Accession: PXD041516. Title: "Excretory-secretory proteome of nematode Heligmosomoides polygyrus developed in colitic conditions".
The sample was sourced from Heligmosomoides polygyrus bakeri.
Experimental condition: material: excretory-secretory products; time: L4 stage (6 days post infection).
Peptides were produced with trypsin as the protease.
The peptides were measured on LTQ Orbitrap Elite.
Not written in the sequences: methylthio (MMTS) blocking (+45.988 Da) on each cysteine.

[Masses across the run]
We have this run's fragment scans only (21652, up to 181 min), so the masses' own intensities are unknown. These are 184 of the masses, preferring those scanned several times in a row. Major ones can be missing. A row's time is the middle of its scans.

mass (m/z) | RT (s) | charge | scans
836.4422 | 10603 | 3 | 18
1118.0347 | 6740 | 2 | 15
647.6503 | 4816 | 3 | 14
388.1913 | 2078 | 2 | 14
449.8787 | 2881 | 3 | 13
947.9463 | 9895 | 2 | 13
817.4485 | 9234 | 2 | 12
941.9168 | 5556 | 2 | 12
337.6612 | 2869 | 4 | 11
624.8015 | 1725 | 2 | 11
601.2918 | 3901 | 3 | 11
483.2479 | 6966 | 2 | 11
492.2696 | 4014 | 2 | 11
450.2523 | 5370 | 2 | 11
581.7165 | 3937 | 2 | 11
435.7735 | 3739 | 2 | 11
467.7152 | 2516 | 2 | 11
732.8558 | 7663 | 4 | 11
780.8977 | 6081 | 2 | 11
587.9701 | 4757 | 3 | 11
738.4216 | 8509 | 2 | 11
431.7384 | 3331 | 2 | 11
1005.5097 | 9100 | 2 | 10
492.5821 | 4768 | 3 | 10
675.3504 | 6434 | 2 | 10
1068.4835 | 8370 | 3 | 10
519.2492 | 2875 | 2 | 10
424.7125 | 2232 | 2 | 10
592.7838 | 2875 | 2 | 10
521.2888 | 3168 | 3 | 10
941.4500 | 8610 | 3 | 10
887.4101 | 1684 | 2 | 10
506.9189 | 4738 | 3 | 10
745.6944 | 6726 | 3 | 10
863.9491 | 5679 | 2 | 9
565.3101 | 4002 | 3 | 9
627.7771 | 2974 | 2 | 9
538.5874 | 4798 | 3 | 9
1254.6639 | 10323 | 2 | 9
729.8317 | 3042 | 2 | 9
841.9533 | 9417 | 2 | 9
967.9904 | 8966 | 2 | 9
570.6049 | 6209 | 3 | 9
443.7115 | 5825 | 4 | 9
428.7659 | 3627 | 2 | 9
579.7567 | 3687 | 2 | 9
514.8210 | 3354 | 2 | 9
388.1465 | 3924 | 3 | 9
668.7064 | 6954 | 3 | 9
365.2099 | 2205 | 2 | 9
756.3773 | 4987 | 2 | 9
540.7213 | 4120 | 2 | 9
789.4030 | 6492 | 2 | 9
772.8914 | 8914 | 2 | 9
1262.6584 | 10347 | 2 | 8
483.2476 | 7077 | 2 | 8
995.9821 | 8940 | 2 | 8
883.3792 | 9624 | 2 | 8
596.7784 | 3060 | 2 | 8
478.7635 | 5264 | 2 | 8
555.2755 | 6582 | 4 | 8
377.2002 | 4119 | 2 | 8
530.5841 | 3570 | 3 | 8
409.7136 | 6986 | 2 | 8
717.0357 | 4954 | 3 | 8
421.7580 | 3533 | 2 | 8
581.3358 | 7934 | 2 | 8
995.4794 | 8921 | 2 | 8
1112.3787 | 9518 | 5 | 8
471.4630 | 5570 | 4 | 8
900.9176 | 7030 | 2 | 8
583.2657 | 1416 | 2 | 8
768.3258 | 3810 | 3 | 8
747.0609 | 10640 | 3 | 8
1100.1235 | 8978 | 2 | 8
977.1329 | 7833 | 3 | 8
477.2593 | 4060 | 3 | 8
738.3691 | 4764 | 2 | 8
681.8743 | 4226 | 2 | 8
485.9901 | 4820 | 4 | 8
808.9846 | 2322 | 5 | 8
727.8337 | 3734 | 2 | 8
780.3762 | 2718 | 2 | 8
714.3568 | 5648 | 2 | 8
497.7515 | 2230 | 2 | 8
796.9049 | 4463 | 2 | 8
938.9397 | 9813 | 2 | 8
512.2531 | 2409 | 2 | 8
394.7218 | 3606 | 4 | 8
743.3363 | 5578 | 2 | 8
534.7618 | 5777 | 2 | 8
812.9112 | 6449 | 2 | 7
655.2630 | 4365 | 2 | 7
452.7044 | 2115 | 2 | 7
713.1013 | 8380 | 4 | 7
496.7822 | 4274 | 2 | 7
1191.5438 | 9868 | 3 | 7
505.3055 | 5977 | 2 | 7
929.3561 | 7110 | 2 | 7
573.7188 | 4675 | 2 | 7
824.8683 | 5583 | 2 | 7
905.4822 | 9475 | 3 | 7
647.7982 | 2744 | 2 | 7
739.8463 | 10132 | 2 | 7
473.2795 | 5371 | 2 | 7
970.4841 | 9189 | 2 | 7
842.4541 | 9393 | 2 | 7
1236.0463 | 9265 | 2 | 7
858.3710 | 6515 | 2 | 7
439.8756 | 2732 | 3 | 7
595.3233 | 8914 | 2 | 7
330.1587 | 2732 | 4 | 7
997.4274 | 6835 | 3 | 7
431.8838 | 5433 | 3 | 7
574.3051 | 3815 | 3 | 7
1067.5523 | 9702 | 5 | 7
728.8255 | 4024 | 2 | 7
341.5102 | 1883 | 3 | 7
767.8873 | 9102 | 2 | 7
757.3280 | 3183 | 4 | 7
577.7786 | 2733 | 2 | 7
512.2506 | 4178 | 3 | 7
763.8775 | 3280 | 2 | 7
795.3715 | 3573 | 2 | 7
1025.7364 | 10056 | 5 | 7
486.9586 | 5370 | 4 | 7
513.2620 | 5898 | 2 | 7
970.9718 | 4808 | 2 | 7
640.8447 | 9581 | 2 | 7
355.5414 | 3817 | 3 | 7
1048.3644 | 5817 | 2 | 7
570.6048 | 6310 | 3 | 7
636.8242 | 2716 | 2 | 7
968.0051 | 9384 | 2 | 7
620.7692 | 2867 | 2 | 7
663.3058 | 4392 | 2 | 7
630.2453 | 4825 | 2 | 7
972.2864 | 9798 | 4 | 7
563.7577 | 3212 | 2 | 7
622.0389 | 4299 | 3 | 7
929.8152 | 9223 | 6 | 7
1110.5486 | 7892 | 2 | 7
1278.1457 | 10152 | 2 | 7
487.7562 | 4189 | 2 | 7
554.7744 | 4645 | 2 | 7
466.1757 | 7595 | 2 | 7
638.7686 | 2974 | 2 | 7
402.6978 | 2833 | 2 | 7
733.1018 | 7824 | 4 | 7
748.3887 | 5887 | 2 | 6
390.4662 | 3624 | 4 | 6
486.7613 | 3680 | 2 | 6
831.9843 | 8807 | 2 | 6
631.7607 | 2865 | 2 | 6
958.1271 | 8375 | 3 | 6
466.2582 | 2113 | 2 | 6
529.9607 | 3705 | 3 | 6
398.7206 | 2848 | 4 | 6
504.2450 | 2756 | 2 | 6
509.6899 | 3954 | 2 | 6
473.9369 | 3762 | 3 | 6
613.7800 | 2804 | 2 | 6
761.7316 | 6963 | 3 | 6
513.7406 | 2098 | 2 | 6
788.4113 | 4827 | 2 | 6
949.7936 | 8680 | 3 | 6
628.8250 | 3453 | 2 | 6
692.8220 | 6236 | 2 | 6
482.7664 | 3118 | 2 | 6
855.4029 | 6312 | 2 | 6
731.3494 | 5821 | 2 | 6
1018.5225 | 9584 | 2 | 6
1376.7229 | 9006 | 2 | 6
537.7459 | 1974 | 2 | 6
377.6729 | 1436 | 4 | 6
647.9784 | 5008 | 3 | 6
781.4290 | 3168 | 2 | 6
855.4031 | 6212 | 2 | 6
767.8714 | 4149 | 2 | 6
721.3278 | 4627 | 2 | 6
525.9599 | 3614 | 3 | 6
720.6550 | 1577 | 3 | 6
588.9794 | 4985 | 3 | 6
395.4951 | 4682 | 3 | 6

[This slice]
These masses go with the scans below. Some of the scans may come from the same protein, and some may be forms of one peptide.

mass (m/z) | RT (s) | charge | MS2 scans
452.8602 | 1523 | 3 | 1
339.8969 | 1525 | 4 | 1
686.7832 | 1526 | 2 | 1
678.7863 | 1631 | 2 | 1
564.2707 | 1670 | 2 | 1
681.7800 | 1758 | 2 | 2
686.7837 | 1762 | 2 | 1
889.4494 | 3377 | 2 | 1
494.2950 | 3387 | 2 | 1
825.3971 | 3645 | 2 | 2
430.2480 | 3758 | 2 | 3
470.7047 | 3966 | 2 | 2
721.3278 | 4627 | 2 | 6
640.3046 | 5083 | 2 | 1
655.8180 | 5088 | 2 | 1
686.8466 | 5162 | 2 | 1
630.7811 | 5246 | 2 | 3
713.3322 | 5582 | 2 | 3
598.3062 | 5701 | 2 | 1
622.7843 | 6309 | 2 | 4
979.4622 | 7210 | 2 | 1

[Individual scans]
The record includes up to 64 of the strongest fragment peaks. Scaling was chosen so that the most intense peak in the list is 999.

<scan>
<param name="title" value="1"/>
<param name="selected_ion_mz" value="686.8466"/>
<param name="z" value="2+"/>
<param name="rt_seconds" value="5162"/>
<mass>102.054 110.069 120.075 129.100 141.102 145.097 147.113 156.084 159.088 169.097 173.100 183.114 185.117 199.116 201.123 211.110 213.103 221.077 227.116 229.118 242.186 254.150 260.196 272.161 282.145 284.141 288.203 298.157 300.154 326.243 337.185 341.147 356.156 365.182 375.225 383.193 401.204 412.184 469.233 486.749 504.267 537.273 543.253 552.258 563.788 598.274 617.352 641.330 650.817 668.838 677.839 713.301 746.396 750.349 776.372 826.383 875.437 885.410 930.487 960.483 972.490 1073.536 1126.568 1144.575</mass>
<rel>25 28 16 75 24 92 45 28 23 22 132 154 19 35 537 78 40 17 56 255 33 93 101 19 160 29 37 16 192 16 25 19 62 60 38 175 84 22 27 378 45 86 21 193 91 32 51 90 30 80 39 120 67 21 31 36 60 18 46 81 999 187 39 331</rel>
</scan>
Labelled peaks: 147.113 (y1) | 260.196 (y2) | 375.225 (y3) | 504.267 (y4) | 617.352 (y5) | 746.396 (y6) | 875.437 (y7) | 972.490 (y8) | 486.749 (y8^2) | 1073.536 (y9) | 537.273 (y9^2) | 1144.575 (y10) | 229.118 (b2) | 300.154 (b3) | 401.204 (b4) | 242.186 (y2-H2O) | 1126.568 (y10-H2O) | 563.788 (y10-H2O^2) | 211.110 (b2-H2O) | 282.145 (b3-H2O) | 383.193 (b4-H2O) | 102.054 (a1) | 201.123 (a2) | 272.161 (a3) | 677.839 (parent-H2O^2) | 469.233 (int PEEL) | 598.274 (int PEELE) | 713.301 (int PEELED)
Sequence: EVATPEELEDLK (prob. 0.99)

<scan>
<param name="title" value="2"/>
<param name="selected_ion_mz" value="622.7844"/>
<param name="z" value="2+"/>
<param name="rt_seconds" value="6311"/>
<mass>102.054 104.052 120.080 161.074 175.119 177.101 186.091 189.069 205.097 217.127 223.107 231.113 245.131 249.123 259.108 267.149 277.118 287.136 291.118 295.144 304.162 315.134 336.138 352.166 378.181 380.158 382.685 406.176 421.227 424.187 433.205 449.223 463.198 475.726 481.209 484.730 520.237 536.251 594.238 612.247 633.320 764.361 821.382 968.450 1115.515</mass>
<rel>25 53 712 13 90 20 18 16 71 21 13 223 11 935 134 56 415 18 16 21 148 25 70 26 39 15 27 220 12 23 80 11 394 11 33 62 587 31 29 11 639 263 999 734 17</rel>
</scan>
Labelled peaks: 175.119 (y1) | 304.162 (y2) | 433.205 (y3) | 520.237 (y4) | 633.320 (y5) | 764.361 (y6) | 382.685 (y6^2) | 821.382 (y7) | 968.450 (y8) | 484.730 (y8^2) | 1115.515 (y9) | 277.118 (b2) | 424.187 (b3) | 481.209 (b4) | 612.247 (b5) | 287.136 (y2-NH3) | 475.726 (y8-H2O^2) | 259.108 (b2-H2O) | 406.176 (b3-H2O) | 463.198 (b4-H2O) | 594.238 (b5-H2O) | 102.054 (a1) | 249.123 (a2) | 161.074 (int GM-CO) | 177.101 (int FG-CO) | 189.069 (int GM) | 205.097 (int FG) | 245.131 (int ML) | 267.149 (int FF-CO) | 295.144 (int FF) | 336.138 (int FGM) | 352.166 (int FFG) | 449.223 (int FGML) | 104.052 (M immonium) | 120.080 (F immonium)
Sequence: EFFGMLSEER (prob. 0.99)

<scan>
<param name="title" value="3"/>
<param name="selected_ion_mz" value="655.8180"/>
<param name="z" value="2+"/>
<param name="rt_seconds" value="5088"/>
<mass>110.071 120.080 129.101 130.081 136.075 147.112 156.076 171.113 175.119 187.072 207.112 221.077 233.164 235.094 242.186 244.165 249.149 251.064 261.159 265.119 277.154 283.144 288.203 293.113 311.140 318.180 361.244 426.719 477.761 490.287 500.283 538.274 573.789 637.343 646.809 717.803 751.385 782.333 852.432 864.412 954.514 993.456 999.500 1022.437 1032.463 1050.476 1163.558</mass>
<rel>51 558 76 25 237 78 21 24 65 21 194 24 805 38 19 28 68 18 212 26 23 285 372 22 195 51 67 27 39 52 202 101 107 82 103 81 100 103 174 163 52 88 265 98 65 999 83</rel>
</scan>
Labelled peaks: 147.112 (y1) | 361.244 (y3) | 490.287 (y4) | 864.412 (y7) | 993.456 (y8) | 1050.476 (y9) | 1163.558 (y10) | 261.159 (b2) | 318.180 (b3) | 129.101 (y1-H2O) | 242.186 (y2-H2O) | 1032.463 (y9-H2O) | 233.164 (a2) | 646.809 (parent-H2O^2) | 171.113 (int LG) | 187.072 (int GE) | 120.080 (F immonium)
Sequence: FLGEENMETIK (prob. 0.99)

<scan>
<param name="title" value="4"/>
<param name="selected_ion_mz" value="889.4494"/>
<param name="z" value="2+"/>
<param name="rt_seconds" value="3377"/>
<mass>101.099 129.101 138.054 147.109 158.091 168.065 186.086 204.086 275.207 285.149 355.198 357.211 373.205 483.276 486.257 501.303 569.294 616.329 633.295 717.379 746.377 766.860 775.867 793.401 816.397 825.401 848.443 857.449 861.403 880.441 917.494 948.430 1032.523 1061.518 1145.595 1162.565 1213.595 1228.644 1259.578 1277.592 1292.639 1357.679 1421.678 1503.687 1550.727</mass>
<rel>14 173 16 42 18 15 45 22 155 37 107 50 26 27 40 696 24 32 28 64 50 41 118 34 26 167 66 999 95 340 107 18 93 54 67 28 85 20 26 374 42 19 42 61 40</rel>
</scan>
Labelled peaks: 275.207 (y2) | 501.303 (y4) | 616.329 (y5) | 717.379 (y6) | 917.494 (y8) | 1032.523 (y9) | 1145.595 (y10) | 1292.639 (y11) | 1421.678 (y12) | 1550.727 (y13) | 775.867 (y13^2) | 825.401 (y14^2) | 357.211 (b3) | 486.257 (b4) | 633.295 (b5) | 746.377 (b6) | 861.403 (b7) | 948.430 (b8) | 1061.518 (b9) | 1162.565 (b10) | 1277.592 (b11) | 1503.687 (b13) | 816.397 (b14^2) | 129.101 (y1-H2O) | 1228.644 (y11-CH4SO) | 1357.679 (y12-CH4SO) | 766.860 (y13-H2O^2) | 793.401 (y14-CH4SO^2) | 569.294 (b5-CH4SO) | 1213.595 (b11-CH4SO) | 1259.578 (b11-H2O) | 857.449 (parent-CH4SO^2) | 880.441 (parent-H2O^2) | 355.198 (int PEK)
Sequence: KVEEM(+15.99)IDSITDPEKK (prob. 0.99)

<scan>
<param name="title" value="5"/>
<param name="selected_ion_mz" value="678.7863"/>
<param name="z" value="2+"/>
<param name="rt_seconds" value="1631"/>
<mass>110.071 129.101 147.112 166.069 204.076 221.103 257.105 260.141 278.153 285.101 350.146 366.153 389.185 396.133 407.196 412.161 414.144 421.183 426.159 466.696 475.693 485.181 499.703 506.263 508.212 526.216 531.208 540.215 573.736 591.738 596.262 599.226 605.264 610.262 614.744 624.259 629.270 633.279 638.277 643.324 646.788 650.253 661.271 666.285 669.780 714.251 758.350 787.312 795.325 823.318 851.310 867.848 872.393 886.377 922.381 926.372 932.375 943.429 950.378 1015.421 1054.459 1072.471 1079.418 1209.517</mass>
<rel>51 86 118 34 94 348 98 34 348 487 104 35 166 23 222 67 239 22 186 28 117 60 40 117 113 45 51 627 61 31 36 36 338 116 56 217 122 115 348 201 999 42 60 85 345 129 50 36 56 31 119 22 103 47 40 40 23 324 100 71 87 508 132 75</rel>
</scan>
Labelled peaks: 147.112 (y1) | 278.153 (y2) | 407.196 (y3) | 506.263 (y4) | 643.324 (y5) | 758.350 (y6) | 872.393 (y7) | 943.429 (y8) | 1072.471 (y9) | 605.264 (y10^2) | 285.101 (b2) | 414.144 (b3) | 485.181 (b4) | 599.226 (b5) | 714.251 (b6) | 851.310 (b7) | 426.159 (b7^2) | 950.378 (b8) | 475.693 (b8^2) | 1079.418 (b9) | 540.215 (b9^2) | 129.101 (y1-H2O) | 260.141 (y2-H2O) | 389.185 (y3-H2O) | 1054.459 (y9-H2O) | 596.262 (y10-H2O^2) | 221.103 (b2-CH4SO) | 350.146 (b3-CH4SO) | 396.133 (b3-H2O) | 421.183 (b4-CH4SO) | 650.253 (b6-CH4SO) | 787.312 (b7-CH4SO) | 886.377 (b8-CH4SO) | 932.375 (b8-H2O) | 1015.421 (b9-CH4SO) | 531.208 (b9-H2O^2) | 257.105 (a2) | 823.318 (a7) | 922.381 (a8) | 646.788 (parent-CH4SO^2) | 669.780 (parent-H2O^2) | 110.071 (H immonium)
Sequence: M(+15.99)HEANDHVEMK (prob. 0.99)

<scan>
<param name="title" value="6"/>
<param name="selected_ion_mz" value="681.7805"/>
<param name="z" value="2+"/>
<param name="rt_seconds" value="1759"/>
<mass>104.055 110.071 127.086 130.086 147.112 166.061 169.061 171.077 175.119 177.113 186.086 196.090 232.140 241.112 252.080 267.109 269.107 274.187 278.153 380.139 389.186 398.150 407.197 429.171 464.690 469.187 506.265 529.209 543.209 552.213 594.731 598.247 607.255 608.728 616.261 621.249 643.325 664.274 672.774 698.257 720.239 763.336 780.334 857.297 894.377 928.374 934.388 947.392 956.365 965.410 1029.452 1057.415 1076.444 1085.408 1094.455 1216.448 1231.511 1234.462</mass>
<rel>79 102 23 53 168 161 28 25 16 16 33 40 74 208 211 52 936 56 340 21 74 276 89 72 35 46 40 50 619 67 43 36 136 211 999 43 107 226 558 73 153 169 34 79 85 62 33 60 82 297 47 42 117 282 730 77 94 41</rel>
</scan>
Relative to scan 5, the neutral mass is about 5.99 Da heavier. Shared peaks include scan 5's y1, y2, y3, y4 and y5. Moved by the same mass, divided by the ion's charge: scan 5's b6 to 720.239, b7 to 857.297, b8 to 956.365, b9 to 1085.408, b9^2 to 543.209.
Labelled peaks: 147.112 (y1) | 278.153 (y2) | 407.197 (y3) | 506.265 (y4) | 643.325 (y5) | 780.334 (y6) | 894.377 (y7) | 965.410 (y8) | 1094.455 (y9) | 1231.511 (y10) | 616.261 (y10^2) | 269.107 (b2) | 398.150 (b3) | 469.187 (b4) | 720.239 (b6) | 857.297 (b7) | 956.365 (b8) | 1085.408 (b9) | 543.209 (b9^2) | 1216.448 (b10) | 608.728 (b10^2) | 130.086 (y1-NH3) | 389.186 (y3-H2O) | 1076.444 (y9-H2O) | 607.255 (y10-H2O^2) | 380.139 (b3-H2O) | 241.112 (a2) | 928.374 (a8) | 1057.415 (a9) | 672.774 (parent-H2O^2) | 186.086 (int AN) | 267.109 (int HE) | 104.055 (M immonium) | 110.071 (H immonium)
Sequence: MHEANDHVEMK + a sodium ion in place of a proton (+21.982 Da) (site open) (prob. 0.90)

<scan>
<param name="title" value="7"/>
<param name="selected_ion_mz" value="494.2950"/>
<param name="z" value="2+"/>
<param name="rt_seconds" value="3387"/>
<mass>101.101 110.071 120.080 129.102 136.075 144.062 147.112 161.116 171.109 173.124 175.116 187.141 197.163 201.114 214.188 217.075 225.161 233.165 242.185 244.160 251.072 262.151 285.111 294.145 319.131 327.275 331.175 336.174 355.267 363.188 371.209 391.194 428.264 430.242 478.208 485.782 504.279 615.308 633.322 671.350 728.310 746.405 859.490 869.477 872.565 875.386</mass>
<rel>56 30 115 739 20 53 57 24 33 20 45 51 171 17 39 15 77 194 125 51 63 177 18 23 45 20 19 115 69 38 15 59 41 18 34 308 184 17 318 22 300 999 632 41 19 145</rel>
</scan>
Labelled peaks: 175.116 (y1) | 262.151 (y2) | 391.194 (y3) | 504.279 (y4) | 633.322 (y5) | 746.405 (y6) | 859.490 (y7) | 242.185 (b2) | 355.267 (b3) | 615.308 (y5-H2O) | 225.161 (b2-NH3) | 214.188 (a2) | 327.275 (a3) | 485.782 (parent-NH3^2)
Sequence: KLLELESR (prob. 0.99)

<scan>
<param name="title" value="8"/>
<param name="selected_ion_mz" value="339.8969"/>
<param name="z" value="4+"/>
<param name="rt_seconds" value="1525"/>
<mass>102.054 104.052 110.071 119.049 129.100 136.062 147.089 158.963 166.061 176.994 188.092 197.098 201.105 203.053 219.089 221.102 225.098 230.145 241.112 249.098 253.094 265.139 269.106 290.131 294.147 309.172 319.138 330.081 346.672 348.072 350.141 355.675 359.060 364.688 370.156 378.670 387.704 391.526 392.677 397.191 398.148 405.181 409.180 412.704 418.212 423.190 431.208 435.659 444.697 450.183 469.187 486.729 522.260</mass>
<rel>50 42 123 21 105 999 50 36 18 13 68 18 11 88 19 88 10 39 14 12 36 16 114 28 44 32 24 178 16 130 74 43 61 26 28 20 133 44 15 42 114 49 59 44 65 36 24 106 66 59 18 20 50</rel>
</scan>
Compared with scan 6, the neutral mass is about 5.99 Da lighter. Recurring here: that scan's b2, b3 and b4.
Labelled peaks: 294.147 (y2) | 423.190 (y3) | 522.260 (y4) | 444.697 (y7^2) | 409.180 (y10^3) | 269.106 (b2) | 398.148 (b3) | 469.187 (b4) | 405.181 (y3-H2O) | 378.670 (y6-H2O^2) | 241.112 (a2) | 370.156 (a3) | 102.054 (E immonium) | 104.052 (M immonium) | 110.071 (H immonium)
Sequence: MHEANDHVEM(+15.99)K (prob. 0.99)

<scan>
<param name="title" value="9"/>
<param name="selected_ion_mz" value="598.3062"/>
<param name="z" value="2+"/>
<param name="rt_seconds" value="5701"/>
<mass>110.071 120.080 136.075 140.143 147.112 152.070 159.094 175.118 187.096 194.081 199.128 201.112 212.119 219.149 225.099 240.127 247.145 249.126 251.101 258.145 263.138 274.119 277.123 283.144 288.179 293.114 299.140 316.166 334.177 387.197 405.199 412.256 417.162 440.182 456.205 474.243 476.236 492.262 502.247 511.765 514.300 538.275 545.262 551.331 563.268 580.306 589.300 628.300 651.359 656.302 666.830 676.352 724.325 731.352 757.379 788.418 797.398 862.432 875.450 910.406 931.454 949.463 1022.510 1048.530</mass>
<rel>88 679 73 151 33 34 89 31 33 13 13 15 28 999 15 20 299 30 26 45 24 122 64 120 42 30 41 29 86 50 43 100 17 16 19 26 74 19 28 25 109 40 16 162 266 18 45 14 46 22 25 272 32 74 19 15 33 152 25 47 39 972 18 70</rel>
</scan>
Labelled peaks: 147.112 (y1) | 405.199 (y3) | 476.236 (y4) | 563.268 (y5) | 676.352 (y6) | 862.432 (y7) | 949.463 (y8) | 1048.530 (y9) | 247.145 (b2) | 334.177 (b3) | 258.145 (y2-H2O) | 545.262 (y5-H2O) | 931.454 (y8-H2O) | 316.166 (b3-H2O) | 502.247 (b4-H2O) | 219.149 (a2) | 589.300 (parent-H2O^2) | 274.119 (int SW) | 417.162 (int SAEQ(+0.98)) | 120.080 (F immonium) | 159.094 (W immonium)
Sequence: FVSWLSAEQ(+0.98)K (prob. 0.98)

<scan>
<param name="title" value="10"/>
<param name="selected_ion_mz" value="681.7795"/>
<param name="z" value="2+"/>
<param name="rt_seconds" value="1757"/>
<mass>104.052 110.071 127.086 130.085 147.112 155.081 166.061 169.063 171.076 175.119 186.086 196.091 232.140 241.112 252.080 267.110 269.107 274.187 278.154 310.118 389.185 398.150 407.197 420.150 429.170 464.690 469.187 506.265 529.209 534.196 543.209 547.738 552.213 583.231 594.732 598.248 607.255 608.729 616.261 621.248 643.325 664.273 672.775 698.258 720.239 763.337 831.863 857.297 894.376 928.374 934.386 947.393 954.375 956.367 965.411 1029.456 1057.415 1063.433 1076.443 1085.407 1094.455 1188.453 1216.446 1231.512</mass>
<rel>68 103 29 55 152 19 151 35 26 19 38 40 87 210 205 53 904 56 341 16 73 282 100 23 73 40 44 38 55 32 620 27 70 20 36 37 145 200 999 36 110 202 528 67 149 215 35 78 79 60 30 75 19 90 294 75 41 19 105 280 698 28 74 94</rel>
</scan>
Same precursor as scan 6 and at about the same time. Recurring here: scan 6's y3, y4, y5, y7, y8, y9, y10 and y10^2.
Labelled peaks: 147.112 (y1) | 278.154 (y2) | 407.197 (y3) | 506.265 (y4) | 643.325 (y5) | 894.376 (y7) | 965.411 (y8) | 1094.455 (y9) | 1231.512 (y10) | 616.261 (y10^2) | 269.107 (b2) | 398.150 (b3) | 469.187 (b4) | 583.231 (b5) | 720.239 (b6) | 857.297 (b7) | 956.367 (b8) | 1085.407 (b9) | 543.209 (b9^2) | 1216.446 (b10) | 608.729 (b10^2) | 130.085 (y1-NH3) | 389.185 (y3-H2O) | 947.393 (y8-H2O) | 1076.443 (y9-H2O) | 607.255 (y10-H2O^2) | 420.150 (b7-H2O^2) | 241.112 (a2) | 928.374 (a8) | 1057.415 (a9) | 1188.453 (a10) | 672.775 (parent-H2O^2) | 186.086 (int AN) | 267.110 (int HE) | 104.052 (M immonium) | 110.071 (H immonium)
Sequence: MHEANDHVEMK + a sodium ion in place of a proton (+21.982 Da) (site open) (prob. 0.90)

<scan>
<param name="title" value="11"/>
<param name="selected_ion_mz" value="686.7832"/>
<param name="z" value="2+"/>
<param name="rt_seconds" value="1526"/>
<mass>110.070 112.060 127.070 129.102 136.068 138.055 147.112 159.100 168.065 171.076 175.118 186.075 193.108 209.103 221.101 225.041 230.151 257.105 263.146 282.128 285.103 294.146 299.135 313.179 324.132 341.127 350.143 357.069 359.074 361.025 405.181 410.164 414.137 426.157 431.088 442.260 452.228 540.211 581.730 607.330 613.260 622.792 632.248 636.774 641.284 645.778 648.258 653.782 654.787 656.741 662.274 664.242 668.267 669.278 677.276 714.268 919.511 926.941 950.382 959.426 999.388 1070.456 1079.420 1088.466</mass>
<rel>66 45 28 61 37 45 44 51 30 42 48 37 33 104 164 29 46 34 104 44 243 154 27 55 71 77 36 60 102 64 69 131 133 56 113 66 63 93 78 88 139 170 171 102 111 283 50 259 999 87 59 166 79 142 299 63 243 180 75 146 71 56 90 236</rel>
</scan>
Compared with scan 8, the neutral mass is about 15.99 Da heavier. The peaks in common include that scan's y2. Shifted by that mass: scan 8's b2 to 285.103, b3 to 414.137.
Labelled peaks: 147.112 (y1) | 294.146 (y2) | 959.426 (y8) | 1088.466 (y9) | 613.260 (y10^2) | 285.103 (b2) | 414.137 (b3) | 426.157 (b7^2) | 950.382 (b8) | 1079.420 (b9) | 540.211 (b9^2) | 129.102 (y1-H2O) | 230.151 (y2-CH4SO) | 405.181 (y3-H2O) | 1070.456 (y9-H2O) | 221.101 (b2-CH4SO) | 350.143 (b3-CH4SO) | 257.105 (a2) | 654.787 (parent-CH4SO^2) | 110.070 (H immonium)
Sequence: M(+15.99)HEANDHVEM(+15.99)K (prob. 0.99)

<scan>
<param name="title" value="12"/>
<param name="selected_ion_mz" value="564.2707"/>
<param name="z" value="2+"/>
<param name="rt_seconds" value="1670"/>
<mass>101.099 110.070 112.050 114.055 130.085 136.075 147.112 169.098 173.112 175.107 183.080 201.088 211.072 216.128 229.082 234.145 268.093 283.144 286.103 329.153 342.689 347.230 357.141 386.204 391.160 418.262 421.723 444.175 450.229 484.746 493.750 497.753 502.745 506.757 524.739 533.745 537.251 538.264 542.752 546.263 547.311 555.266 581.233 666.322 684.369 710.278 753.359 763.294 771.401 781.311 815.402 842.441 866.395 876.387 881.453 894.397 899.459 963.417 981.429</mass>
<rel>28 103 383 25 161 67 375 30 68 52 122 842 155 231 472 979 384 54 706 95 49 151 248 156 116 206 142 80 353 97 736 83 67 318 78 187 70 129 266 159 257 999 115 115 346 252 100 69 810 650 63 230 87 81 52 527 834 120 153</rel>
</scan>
Labelled peaks: 147.112 (y1) | 234.145 (y2) | 347.230 (y3) | 418.262 (y4) | 547.311 (y5) | 684.369 (y6) | 342.689 (y6^2) | 771.401 (y7) | 386.204 (y7^2) | 842.441 (y8) | 421.723 (y8^2) | 899.459 (y9) | 450.229 (y9^2) | 493.750 (y10^2) | 229.082 (b2) | 286.103 (b3) | 357.141 (b4) | 444.175 (b5) | 581.233 (b6) | 710.278 (b7) | 781.311 (b8) | 391.160 (b8^2) | 894.397 (b9) | 981.429 (b10) | 130.085 (y1-NH3) | 881.453 (y9-H2O) | 484.746 (y10-H2O^2) | 211.072 (b2-H2O) | 268.093 (b3-H2O) | 763.294 (b8-H2O) | 876.387 (b9-H2O) | 963.417 (b10-H2O) | 114.055 (a1) | 201.088 (a2) | 555.266 (parent-H2O^2) | 110.070 (H immonium)
Sequence: (+26.02)-DSGASHEAISK (prob. 0.90)

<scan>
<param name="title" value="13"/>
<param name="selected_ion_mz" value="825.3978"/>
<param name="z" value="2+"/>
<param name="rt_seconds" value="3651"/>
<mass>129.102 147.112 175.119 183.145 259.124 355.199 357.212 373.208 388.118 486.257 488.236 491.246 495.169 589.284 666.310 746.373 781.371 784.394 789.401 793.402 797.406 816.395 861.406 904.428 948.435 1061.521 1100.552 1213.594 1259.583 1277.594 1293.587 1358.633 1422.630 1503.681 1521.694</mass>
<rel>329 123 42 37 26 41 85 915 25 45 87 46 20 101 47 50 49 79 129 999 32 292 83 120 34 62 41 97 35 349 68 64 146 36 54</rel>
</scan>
Against scan 4, this peptide measures about 128.10 Da lighter. Recurring here: scan 4's b3, b4, b6, b7, b8, b9, b11 and b13. Shifted by that mass: that scan's y4 to 373.208 (y3 here), y5 to 488.236 (y4 here), y6 to 589.284 (y5 here), y8 to 789.401 (y7 here), y9 to 904.428 (y8 here).
Labelled peaks: 147.112 (y1) | 373.208 (y3) | 488.236 (y4) | 589.284 (y5) | 789.401 (y7) | 904.428 (y8) | 1293.587 (y11) | 1422.630 (y12) | 1521.694 (y13) | 357.212 (b3) | 486.257 (b4) | 746.373 (b6) | 861.406 (b7) | 948.435 (b8) | 1061.521 (b9) | 1277.594 (b11) | 1503.681 (b13) | 129.102 (y1-H2O) | 355.199 (y3-H2O) | 1100.552 (y10-CH4SO) | 1358.633 (y12-CH4SO) | 797.406 (b7-CH4SO) | 1213.594 (b11-CH4SO) | 1259.583 (b11-H2O) | 793.402 (parent-CH4SO^2) | 816.395 (parent-H2O^2)
Sequence: KVEEM(+15.99)IDSITDPEK (prob. 0.99)

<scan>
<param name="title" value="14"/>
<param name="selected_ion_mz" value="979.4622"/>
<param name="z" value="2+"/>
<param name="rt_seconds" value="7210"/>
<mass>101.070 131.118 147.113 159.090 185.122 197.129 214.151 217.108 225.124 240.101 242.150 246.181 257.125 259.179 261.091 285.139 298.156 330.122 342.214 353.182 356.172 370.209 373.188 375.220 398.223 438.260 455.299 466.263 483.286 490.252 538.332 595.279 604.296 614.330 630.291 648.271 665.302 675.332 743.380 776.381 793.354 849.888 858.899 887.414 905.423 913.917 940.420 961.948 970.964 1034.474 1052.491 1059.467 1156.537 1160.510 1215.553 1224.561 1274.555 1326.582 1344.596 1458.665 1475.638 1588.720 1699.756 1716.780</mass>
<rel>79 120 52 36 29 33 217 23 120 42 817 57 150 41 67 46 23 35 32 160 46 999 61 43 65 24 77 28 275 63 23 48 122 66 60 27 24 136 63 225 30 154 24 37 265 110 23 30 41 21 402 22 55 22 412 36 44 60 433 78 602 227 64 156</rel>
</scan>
Labelled peaks: 147.113 (y1) | 246.181 (y2) | 375.220 (y3) | 490.252 (y4) | 604.296 (y5) | 675.332 (y6) | 776.381 (y7) | 905.423 (y8) | 1052.491 (y9) | 1215.553 (y10) | 1344.596 (y11) | 1475.638 (y12) | 1588.720 (y13) | 1716.780 (y14) | 858.899 (y14^2) | 242.150 (b2) | 370.209 (b3) | 614.330 (b5) | 743.380 (b6) | 887.414 (y8-H2O) | 1034.474 (y9-H2O) | 1326.582 (y11-H2O) | 1699.756 (y14-NH3) | 849.888 (y14-H2O^2) | 913.917 (y15-H2O^2) | 225.124 (b2-NH3) | 353.182 (b3-NH3) | 466.263 (b4-NH3) | 214.151 (a2) | 342.214 (a3) | 257.125 (int QQ) | 261.091 (int ME) | 373.188 (int QIM) | 101.070 (Q immonium)
Sequence: IQQIMEYFETANDEVK (prob. 0.99)

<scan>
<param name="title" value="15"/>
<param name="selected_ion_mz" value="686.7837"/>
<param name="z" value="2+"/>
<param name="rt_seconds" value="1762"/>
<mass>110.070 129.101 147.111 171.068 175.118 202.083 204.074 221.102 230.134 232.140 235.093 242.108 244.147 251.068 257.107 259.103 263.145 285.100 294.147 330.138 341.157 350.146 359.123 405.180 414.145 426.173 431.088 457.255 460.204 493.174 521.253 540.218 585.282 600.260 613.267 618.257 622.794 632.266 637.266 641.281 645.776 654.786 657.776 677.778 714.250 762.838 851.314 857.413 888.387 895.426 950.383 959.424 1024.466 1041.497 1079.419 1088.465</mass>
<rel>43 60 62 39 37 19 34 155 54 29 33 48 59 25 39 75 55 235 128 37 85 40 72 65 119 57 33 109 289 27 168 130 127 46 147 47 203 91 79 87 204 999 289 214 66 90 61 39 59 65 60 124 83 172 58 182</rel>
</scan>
The same precursor as scan 11, but 4 min later. Recurring here: scan 11's b8, b9, b9^2, y1, y2, y8, y9 and y10^2.
Labelled peaks: 147.111 (y1) | 294.147 (y2) | 888.387 (y7) | 959.424 (y8) | 1088.465 (y9) | 613.267 (y10^2) | 285.100 (b2) | 414.145 (b3) | 714.250 (b6) | 851.314 (b7) | 950.383 (b8) | 1079.419 (b9) | 540.218 (b9^2) | 129.101 (y1-H2O) | 405.180 (y3-H2O) | 895.426 (y8-CH4SO) | 1024.466 (y9-CH4SO) | 221.102 (b2-CH4SO) | 350.146 (b3-CH4SO) | 257.107 (a2) | 654.786 (parent-CH4SO^2) | 677.778 (parent-H2O^2) | 110.070 (H immonium)
Sequence: M(+15.99)HEANDHVEM(+15.99)K (prob. 0.99)

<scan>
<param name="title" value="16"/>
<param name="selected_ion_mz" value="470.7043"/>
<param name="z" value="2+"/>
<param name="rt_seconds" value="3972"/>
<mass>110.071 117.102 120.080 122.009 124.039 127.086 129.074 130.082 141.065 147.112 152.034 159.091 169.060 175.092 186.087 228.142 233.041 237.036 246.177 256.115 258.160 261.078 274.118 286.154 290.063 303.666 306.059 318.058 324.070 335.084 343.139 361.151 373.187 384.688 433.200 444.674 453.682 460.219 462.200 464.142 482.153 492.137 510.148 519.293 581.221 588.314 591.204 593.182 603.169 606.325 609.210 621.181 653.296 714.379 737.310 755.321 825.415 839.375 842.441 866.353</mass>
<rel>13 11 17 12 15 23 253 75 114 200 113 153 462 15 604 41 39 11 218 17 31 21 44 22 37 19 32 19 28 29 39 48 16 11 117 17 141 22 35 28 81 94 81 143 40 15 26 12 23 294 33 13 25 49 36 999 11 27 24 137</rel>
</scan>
Labelled peaks: 147.112 (y1) | 246.177 (y2) | 519.293 (y4) | 606.325 (y5) | 303.666 (y5^2) | 755.321 (y6) | 186.087 (b2) | 335.084 (b3) | 588.314 (y5-H2O) | 737.310 (y6-H2O) | 866.353 (y7-NH3) | 169.060 (b2-NH3) | 318.058 (b3-NH3) | 237.036 (int CS) | 258.160 (int WV-CO) | 274.118 (int SW) | 286.154 (int WV) | 306.059 (int CSS-H2O) | 324.070 (int CSS) | 343.139 (int SSW-H2O) | 361.151 (int SSW) | 373.187 (int SWV) | 460.219 (int SSWV) | 510.148 (int CSSW) | 159.091 (W immonium)
Sequence: GQCSSWVK (prob. 0.98)

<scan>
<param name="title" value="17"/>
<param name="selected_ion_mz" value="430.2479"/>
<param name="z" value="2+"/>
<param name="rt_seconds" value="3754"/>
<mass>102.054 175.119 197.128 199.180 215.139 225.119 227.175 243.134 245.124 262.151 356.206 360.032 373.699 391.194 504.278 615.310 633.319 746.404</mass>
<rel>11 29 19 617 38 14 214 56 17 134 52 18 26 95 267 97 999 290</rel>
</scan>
Relative to scan 7, the neutral mass is about 128.09 Da lighter. Shared peaks include scan 7's y1, y2, y3, y4, y5 and y6. Shifted by that mass: scan 7's b3 to 227.175 (b2 here).
Labelled peaks: 175.119 (y1) | 262.151 (y2) | 391.194 (y3) | 504.278 (y4) | 633.319 (y5) | 746.404 (y6) | 227.175 (b2) | 245.124 (y2-NH3) | 615.310 (y5-H2O) | 199.180 (a2) | 215.139 (int LE-CO) | 243.134 (int LE) | 102.054 (E immonium)
Sequence: LLELESR (prob. 0.99)

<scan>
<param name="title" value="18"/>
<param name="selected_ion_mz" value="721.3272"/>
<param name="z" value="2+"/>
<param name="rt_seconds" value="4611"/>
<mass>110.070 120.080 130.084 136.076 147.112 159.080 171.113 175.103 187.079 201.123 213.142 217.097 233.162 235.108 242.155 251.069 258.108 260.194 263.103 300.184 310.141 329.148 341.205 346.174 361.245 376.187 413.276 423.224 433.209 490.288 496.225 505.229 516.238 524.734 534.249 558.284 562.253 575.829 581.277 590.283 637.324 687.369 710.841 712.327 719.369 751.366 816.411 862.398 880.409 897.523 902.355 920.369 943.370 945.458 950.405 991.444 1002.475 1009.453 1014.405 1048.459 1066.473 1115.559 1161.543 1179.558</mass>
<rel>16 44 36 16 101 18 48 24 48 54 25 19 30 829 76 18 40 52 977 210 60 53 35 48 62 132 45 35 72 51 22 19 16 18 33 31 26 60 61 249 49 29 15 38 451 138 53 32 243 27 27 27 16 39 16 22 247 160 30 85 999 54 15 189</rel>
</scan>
Relative to scan 3, this peptide measures about 131.02 Da heavier. Recurring here: that scan's y1, y3 and y4.
Labelled peaks: 147.112 (y1) | 260.194 (y2) | 361.245 (y3) | 490.288 (y4) | 637.324 (y5) | 751.366 (y6) | 880.409 (y7) | 1009.453 (y8) | 505.229 (y8^2) | 1066.473 (y9) | 1179.558 (y10) | 590.283 (y10^2) | 263.103 (b2) | 376.187 (b3) | 433.209 (b4) | 562.253 (b5) | 130.084 (y1-NH3) | 687.369 (y6-CH4SO) | 816.411 (y7-CH4SO) | 862.398 (y7-H2O) | 945.458 (y8-CH4SO) | 991.444 (y8-H2O) | 496.225 (y8-H2O^2) | 1002.475 (y9-CH4SO) | 1048.459 (y9-H2O) | 524.734 (y9-H2O^2) | 1115.559 (y10-CH4SO) | 1161.543 (y10-H2O) | 558.284 (y10-CH4SO^2) | 581.277 (y10-H2O^2) | 235.108 (a2) | 712.327 (parent-H2O^2) | 171.113 (int LG) | 120.080 (F immonium)
Sequence: DFLGEENM(+15.99)ETIK (prob. 0.99)

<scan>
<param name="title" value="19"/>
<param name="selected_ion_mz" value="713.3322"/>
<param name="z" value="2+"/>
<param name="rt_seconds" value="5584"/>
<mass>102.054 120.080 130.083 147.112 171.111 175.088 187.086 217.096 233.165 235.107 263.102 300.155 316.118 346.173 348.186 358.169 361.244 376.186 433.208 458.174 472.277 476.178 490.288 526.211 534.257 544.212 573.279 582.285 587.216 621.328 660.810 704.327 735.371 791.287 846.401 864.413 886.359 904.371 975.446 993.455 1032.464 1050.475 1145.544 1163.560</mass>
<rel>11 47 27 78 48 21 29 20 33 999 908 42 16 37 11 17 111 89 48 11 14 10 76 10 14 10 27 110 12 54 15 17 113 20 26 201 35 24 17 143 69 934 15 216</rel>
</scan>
Compared with scan 18, the neutral mass is about 15.99 Da lighter. The peaks in common include that scan's b2, b3, b4, y1, y3 and y4. Moved by the same mass: scan 18's y5 to 621.328, y6 to 735.371, y7 to 864.413, y8 to 993.455, y9 to 1050.475.
Labelled peaks: 147.112 (y1) | 361.244 (y3) | 490.288 (y4) | 621.328 (y5) | 735.371 (y6) | 864.413 (y7) | 993.455 (y8) | 1050.475 (y9) | 1163.560 (y10) | 582.285 (y10^2) | 263.102 (b2) | 376.186 (b3) | 433.208 (b4) | 472.277 (y4-H2O) | 846.401 (y7-H2O) | 975.446 (y8-H2O) | 1032.464 (y9-H2O) | 1145.544 (y10-H2O) | 573.279 (y10-H2O^2) | 235.107 (a2) | 704.327 (parent-H2O^2) | 171.111 (int LG) | 300.155 (int LGE) | 476.178 (int NMET) | 102.054 (E immonium) | 120.080 (F immonium)
Sequence: DFLGEENMETIK (prob. 0.99)

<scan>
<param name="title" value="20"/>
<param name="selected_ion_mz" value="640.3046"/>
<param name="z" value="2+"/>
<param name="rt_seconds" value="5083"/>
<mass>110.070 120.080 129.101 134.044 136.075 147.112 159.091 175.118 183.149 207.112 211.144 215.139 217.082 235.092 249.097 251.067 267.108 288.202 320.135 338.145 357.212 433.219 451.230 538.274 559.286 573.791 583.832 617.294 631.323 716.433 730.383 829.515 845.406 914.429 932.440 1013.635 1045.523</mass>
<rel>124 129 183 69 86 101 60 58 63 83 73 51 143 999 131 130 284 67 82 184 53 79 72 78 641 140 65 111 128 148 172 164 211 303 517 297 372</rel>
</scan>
Labelled peaks: 134.044 (y1) | 235.092 (y2) | 357.212 (b3) | 617.294 (b5) | 730.383 (b6) | 845.406 (b7) | 932.440 (b8) | 1045.523 (b9) | 573.791 (b10^2) | 217.082 (y2-H2O) | 211.144 (b2-NH3) | 914.429 (b8-H2O) | 215.139 (int IT)
Sequence: KVEEMIDSITD (prob. 0.90)

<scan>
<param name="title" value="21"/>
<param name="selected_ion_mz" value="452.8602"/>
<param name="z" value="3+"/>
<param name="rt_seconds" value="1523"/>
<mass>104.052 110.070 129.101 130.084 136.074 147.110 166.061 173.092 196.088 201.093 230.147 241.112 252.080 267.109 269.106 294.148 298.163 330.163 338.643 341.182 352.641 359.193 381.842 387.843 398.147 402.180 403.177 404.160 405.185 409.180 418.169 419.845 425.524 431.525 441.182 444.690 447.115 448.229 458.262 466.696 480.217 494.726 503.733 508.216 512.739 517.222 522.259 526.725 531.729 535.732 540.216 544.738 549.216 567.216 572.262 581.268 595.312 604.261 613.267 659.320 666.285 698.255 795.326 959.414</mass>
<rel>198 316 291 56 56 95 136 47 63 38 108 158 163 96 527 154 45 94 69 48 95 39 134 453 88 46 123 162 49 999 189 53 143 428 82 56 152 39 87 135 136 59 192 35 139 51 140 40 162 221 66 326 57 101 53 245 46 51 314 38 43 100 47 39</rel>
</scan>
The same neutral mass as scan 8, at another charge and at about the same time. The peaks in common include scan 8's b2, b3, y2, y4, y7^2 and y10^3.
Labelled peaks: 294.148 (y2) | 522.259 (y4) | 659.320 (y5) | 330.163 (y5^2) | 444.690 (y7^2) | 959.414 (y8) | 480.217 (y8^2) | 544.738 (y9^2) | 613.267 (y10^2) | 409.180 (y10^3) | 269.106 (b2) | 398.147 (b3) | 698.255 (b6) | 129.101 (y1-H2O) | 130.084 (y1-NH3) | 359.193 (y3-CH4SO) | 405.185 (y3-H2O) | 458.262 (y4-CH4SO) | 298.163 (y5-CH4SO^2) | 512.739 (y9-CH4SO^2) | 535.732 (y9-H2O^2) | 581.268 (y10-CH4SO^2) | 604.261 (y10-H2O^2) | 241.112 (a2) | 431.525 (parent-CH4SO^3) | 104.052 (M immonium) | 110.070 (H immonium)
Sequence: MHEANDHVEM(+15.99)K (prob. 0.99)

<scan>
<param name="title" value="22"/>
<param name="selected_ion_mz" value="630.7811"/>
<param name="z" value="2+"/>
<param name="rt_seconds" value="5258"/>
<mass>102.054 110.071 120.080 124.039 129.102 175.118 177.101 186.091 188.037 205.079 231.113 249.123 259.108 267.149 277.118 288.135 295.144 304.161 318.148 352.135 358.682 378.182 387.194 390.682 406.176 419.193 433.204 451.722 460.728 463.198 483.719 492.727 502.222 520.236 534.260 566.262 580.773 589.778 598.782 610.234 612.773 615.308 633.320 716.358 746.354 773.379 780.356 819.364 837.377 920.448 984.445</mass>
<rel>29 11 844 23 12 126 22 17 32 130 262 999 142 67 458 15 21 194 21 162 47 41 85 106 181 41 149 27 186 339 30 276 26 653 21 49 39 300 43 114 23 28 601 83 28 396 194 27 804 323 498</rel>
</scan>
Against scan 2, the neutral mass is about 15.99 Da heavier. Shared peaks include that scan's b2, y1, y2, y3, y4 and y5. Moved by the same mass, divided by the ion's charge: scan 2's y6 to 780.356, y6^2 to 390.682, y7 to 837.377, y8 to 984.445, y8^2 to 492.727.
Labelled peaks: 175.118 (y1) | 304.161 (y2) | 433.204 (y3) | 520.236 (y4) | 633.320 (y5) | 780.356 (y6) | 390.682 (y6^2) | 837.377 (y7) | 419.193 (y7^2) | 984.445 (y8) | 492.727 (y8^2) | 566.262 (y9^2) | 277.118 (b2) | 502.222 (y4-H2O) | 615.308 (y5-H2O) | 716.358 (y6-CH4SO) | 358.682 (y6-CH4SO^2) | 773.379 (y7-CH4SO) | 819.364 (y7-H2O) | 387.194 (y7-CH4SO^2) | 920.448 (y8-CH4SO) | 460.728 (y8-CH4SO^2) | 483.719 (y8-H2O^2) | 534.260 (y9-CH4SO^2) | 259.108 (b2-H2O) | 406.176 (b3-H2O) | 463.198 (b4-H2O) | 610.234 (b5-H2O) | 102.054 (a1) | 249.123 (a2) | 598.782 (parent-CH4SO^2) | 267.149 (int FF-CO) | 295.144 (int FF) | 318.148 (int GM(+15.99)L) | 352.135 (int FGM(+15.99)) | 120.080 (F immonium)
Sequence: EFFGM(+15.99)LSEER (prob. 0.99)

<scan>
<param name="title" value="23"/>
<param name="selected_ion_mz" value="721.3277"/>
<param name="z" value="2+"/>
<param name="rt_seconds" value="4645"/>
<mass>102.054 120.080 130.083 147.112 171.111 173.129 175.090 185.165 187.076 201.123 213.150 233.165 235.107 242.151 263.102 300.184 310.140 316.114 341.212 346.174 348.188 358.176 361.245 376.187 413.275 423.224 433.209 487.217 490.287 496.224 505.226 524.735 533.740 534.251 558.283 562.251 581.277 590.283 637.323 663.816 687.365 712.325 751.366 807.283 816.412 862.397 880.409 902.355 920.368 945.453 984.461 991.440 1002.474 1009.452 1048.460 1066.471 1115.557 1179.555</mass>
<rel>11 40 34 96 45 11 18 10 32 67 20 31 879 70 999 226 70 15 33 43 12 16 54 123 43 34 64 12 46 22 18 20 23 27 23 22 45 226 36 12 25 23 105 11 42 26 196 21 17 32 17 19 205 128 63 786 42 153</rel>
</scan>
Same precursor as scan 18. The peaks in common include scan 18's y5, y6, y7, y8, y8^2, y9, y10 and y10^2.
Labelled peaks: 147.112 (y1) | 361.245 (y3) | 490.287 (y4) | 637.323 (y5) | 751.366 (y6) | 880.409 (y7) | 1009.452 (y8) | 505.226 (y8^2) | 1066.471 (y9) | 533.740 (y9^2) | 1179.555 (y10) | 590.283 (y10^2) | 663.816 (y11^2) | 263.102 (b2) | 376.187 (b3) | 433.209 (b4) | 562.251 (b5) | 687.365 (y6-CH4SO) | 816.412 (y7-CH4SO) | 862.397 (y7-H2O) | 945.453 (y8-CH4SO) | 991.440 (y8-H2O) | 496.224 (y8-H2O^2) | 1002.474 (y9-CH4SO) | 1048.460 (y9-H2O) | 524.735 (y9-H2O^2) | 1115.557 (y10-CH4SO) | 558.283 (y10-CH4SO^2) | 581.277 (y10-H2O^2) | 358.176 (b3-H2O) | 235.107 (a2) | 348.188 (a3) | 712.325 (parent-H2O^2) | 171.111 (int LG) | 316.114 (int GEE) | 102.054 (E immonium) | 120.080 (F immonium)
Sequence: DFLGEENM(+15.99)ETIK (prob. 0.99)

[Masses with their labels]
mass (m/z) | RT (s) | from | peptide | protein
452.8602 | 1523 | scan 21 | MHEANDHVEM(+15.99)K | F-BAR domain-containing protein (A0A3P7ZEG5)
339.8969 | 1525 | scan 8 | MHEANDHVEM(+15.99)K | F-BAR domain-containing protein (A0A3P7ZEG5)
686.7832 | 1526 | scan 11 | M(+15.99)HEANDHVEM(+15.99)K | F-BAR domain-containing protein (A0A3P7ZEG5)
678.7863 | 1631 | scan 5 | M(+15.99)HEANDHVEMK | F-BAR domain-containing protein (A0A3P7ZEG5)
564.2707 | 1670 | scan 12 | (+26.02)-DSGASHEAISK | F-BAR domain-containing protein (A0A3P7ZEG5)
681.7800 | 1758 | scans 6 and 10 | MHEANDHVEMK and a sodium ion in place of a proton (+21.982 Da), position not fixed by the fragments | F-BAR domain-containing protein (A0A3P7ZEG5)
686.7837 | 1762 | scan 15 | M(+15.99)HEANDHVEM(+15.99)K | F-BAR domain-containing protein (A0A3P7ZEG5)
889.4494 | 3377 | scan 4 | KVEEM(+15.99)IDSITDPEKK | F-BAR domain-containing protein (A0A3P7ZEG5)
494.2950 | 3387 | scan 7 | KLLELESR | F-BAR domain-containing protein (A0A3P7ZEG5)
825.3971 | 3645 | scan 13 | KVEEM(+15.99)IDSITDPEK | F-BAR domain-containing protein (A0A3P7ZEG5)
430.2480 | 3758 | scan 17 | LLELESR | F-BAR domain-containing protein (A0A3P7ZEG5)
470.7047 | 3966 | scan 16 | GQCSSWVK | F-BAR domain-containing protein (A0A3P7ZEG5)
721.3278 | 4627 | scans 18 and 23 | DFLGEENM(+15.99)ETIK | F-BAR domain-containing protein (A0A3P7ZEG5)
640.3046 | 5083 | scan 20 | KVEEMIDSITD | F-BAR domain-containing protein (A0A3P7ZEG5)
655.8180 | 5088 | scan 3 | FLGEENMETIK | F-BAR domain-containing protein (A0A3P7ZEG5)
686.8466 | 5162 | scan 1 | EVATPEELEDLK | F-BAR domain-containing protein (A0A3P7ZEG5)
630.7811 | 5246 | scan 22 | EFFGM(+15.99)LSEER | F-BAR domain-containing protein (A0A3P7ZEG5)
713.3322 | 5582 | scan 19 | DFLGEENMETIK | F-BAR domain-containing protein (A0A3P7ZEG5)
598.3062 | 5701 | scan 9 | FVSWLSAEQ(+0.98)K | F-BAR domain-containing protein (A0A3P7ZEG5)
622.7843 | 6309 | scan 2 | EFFGMLSEER | F-BAR domain-containing protein (A0A3P7ZEG5)
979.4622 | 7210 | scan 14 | IQQIMEYFETANDEVK | F-BAR domain-containing protein (A0A3P7ZEG5)

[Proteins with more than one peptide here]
- Scans 1, 2, 3, 4, 5, 6, 7, 8, 9, 10, 11, 12, 13, 14, 15, 16, 17, 18, 19, 20, 21, 22 and 23: 14 peptides of F-BAR domain-containing protein (HPBE_LOCUS9834, A0A3P7ZEG5). These scans cover residues 456-465, 475-494, 496-506, 508-515, 558-567, 583-598, 615-626 and 630-655 of its 1629 residues.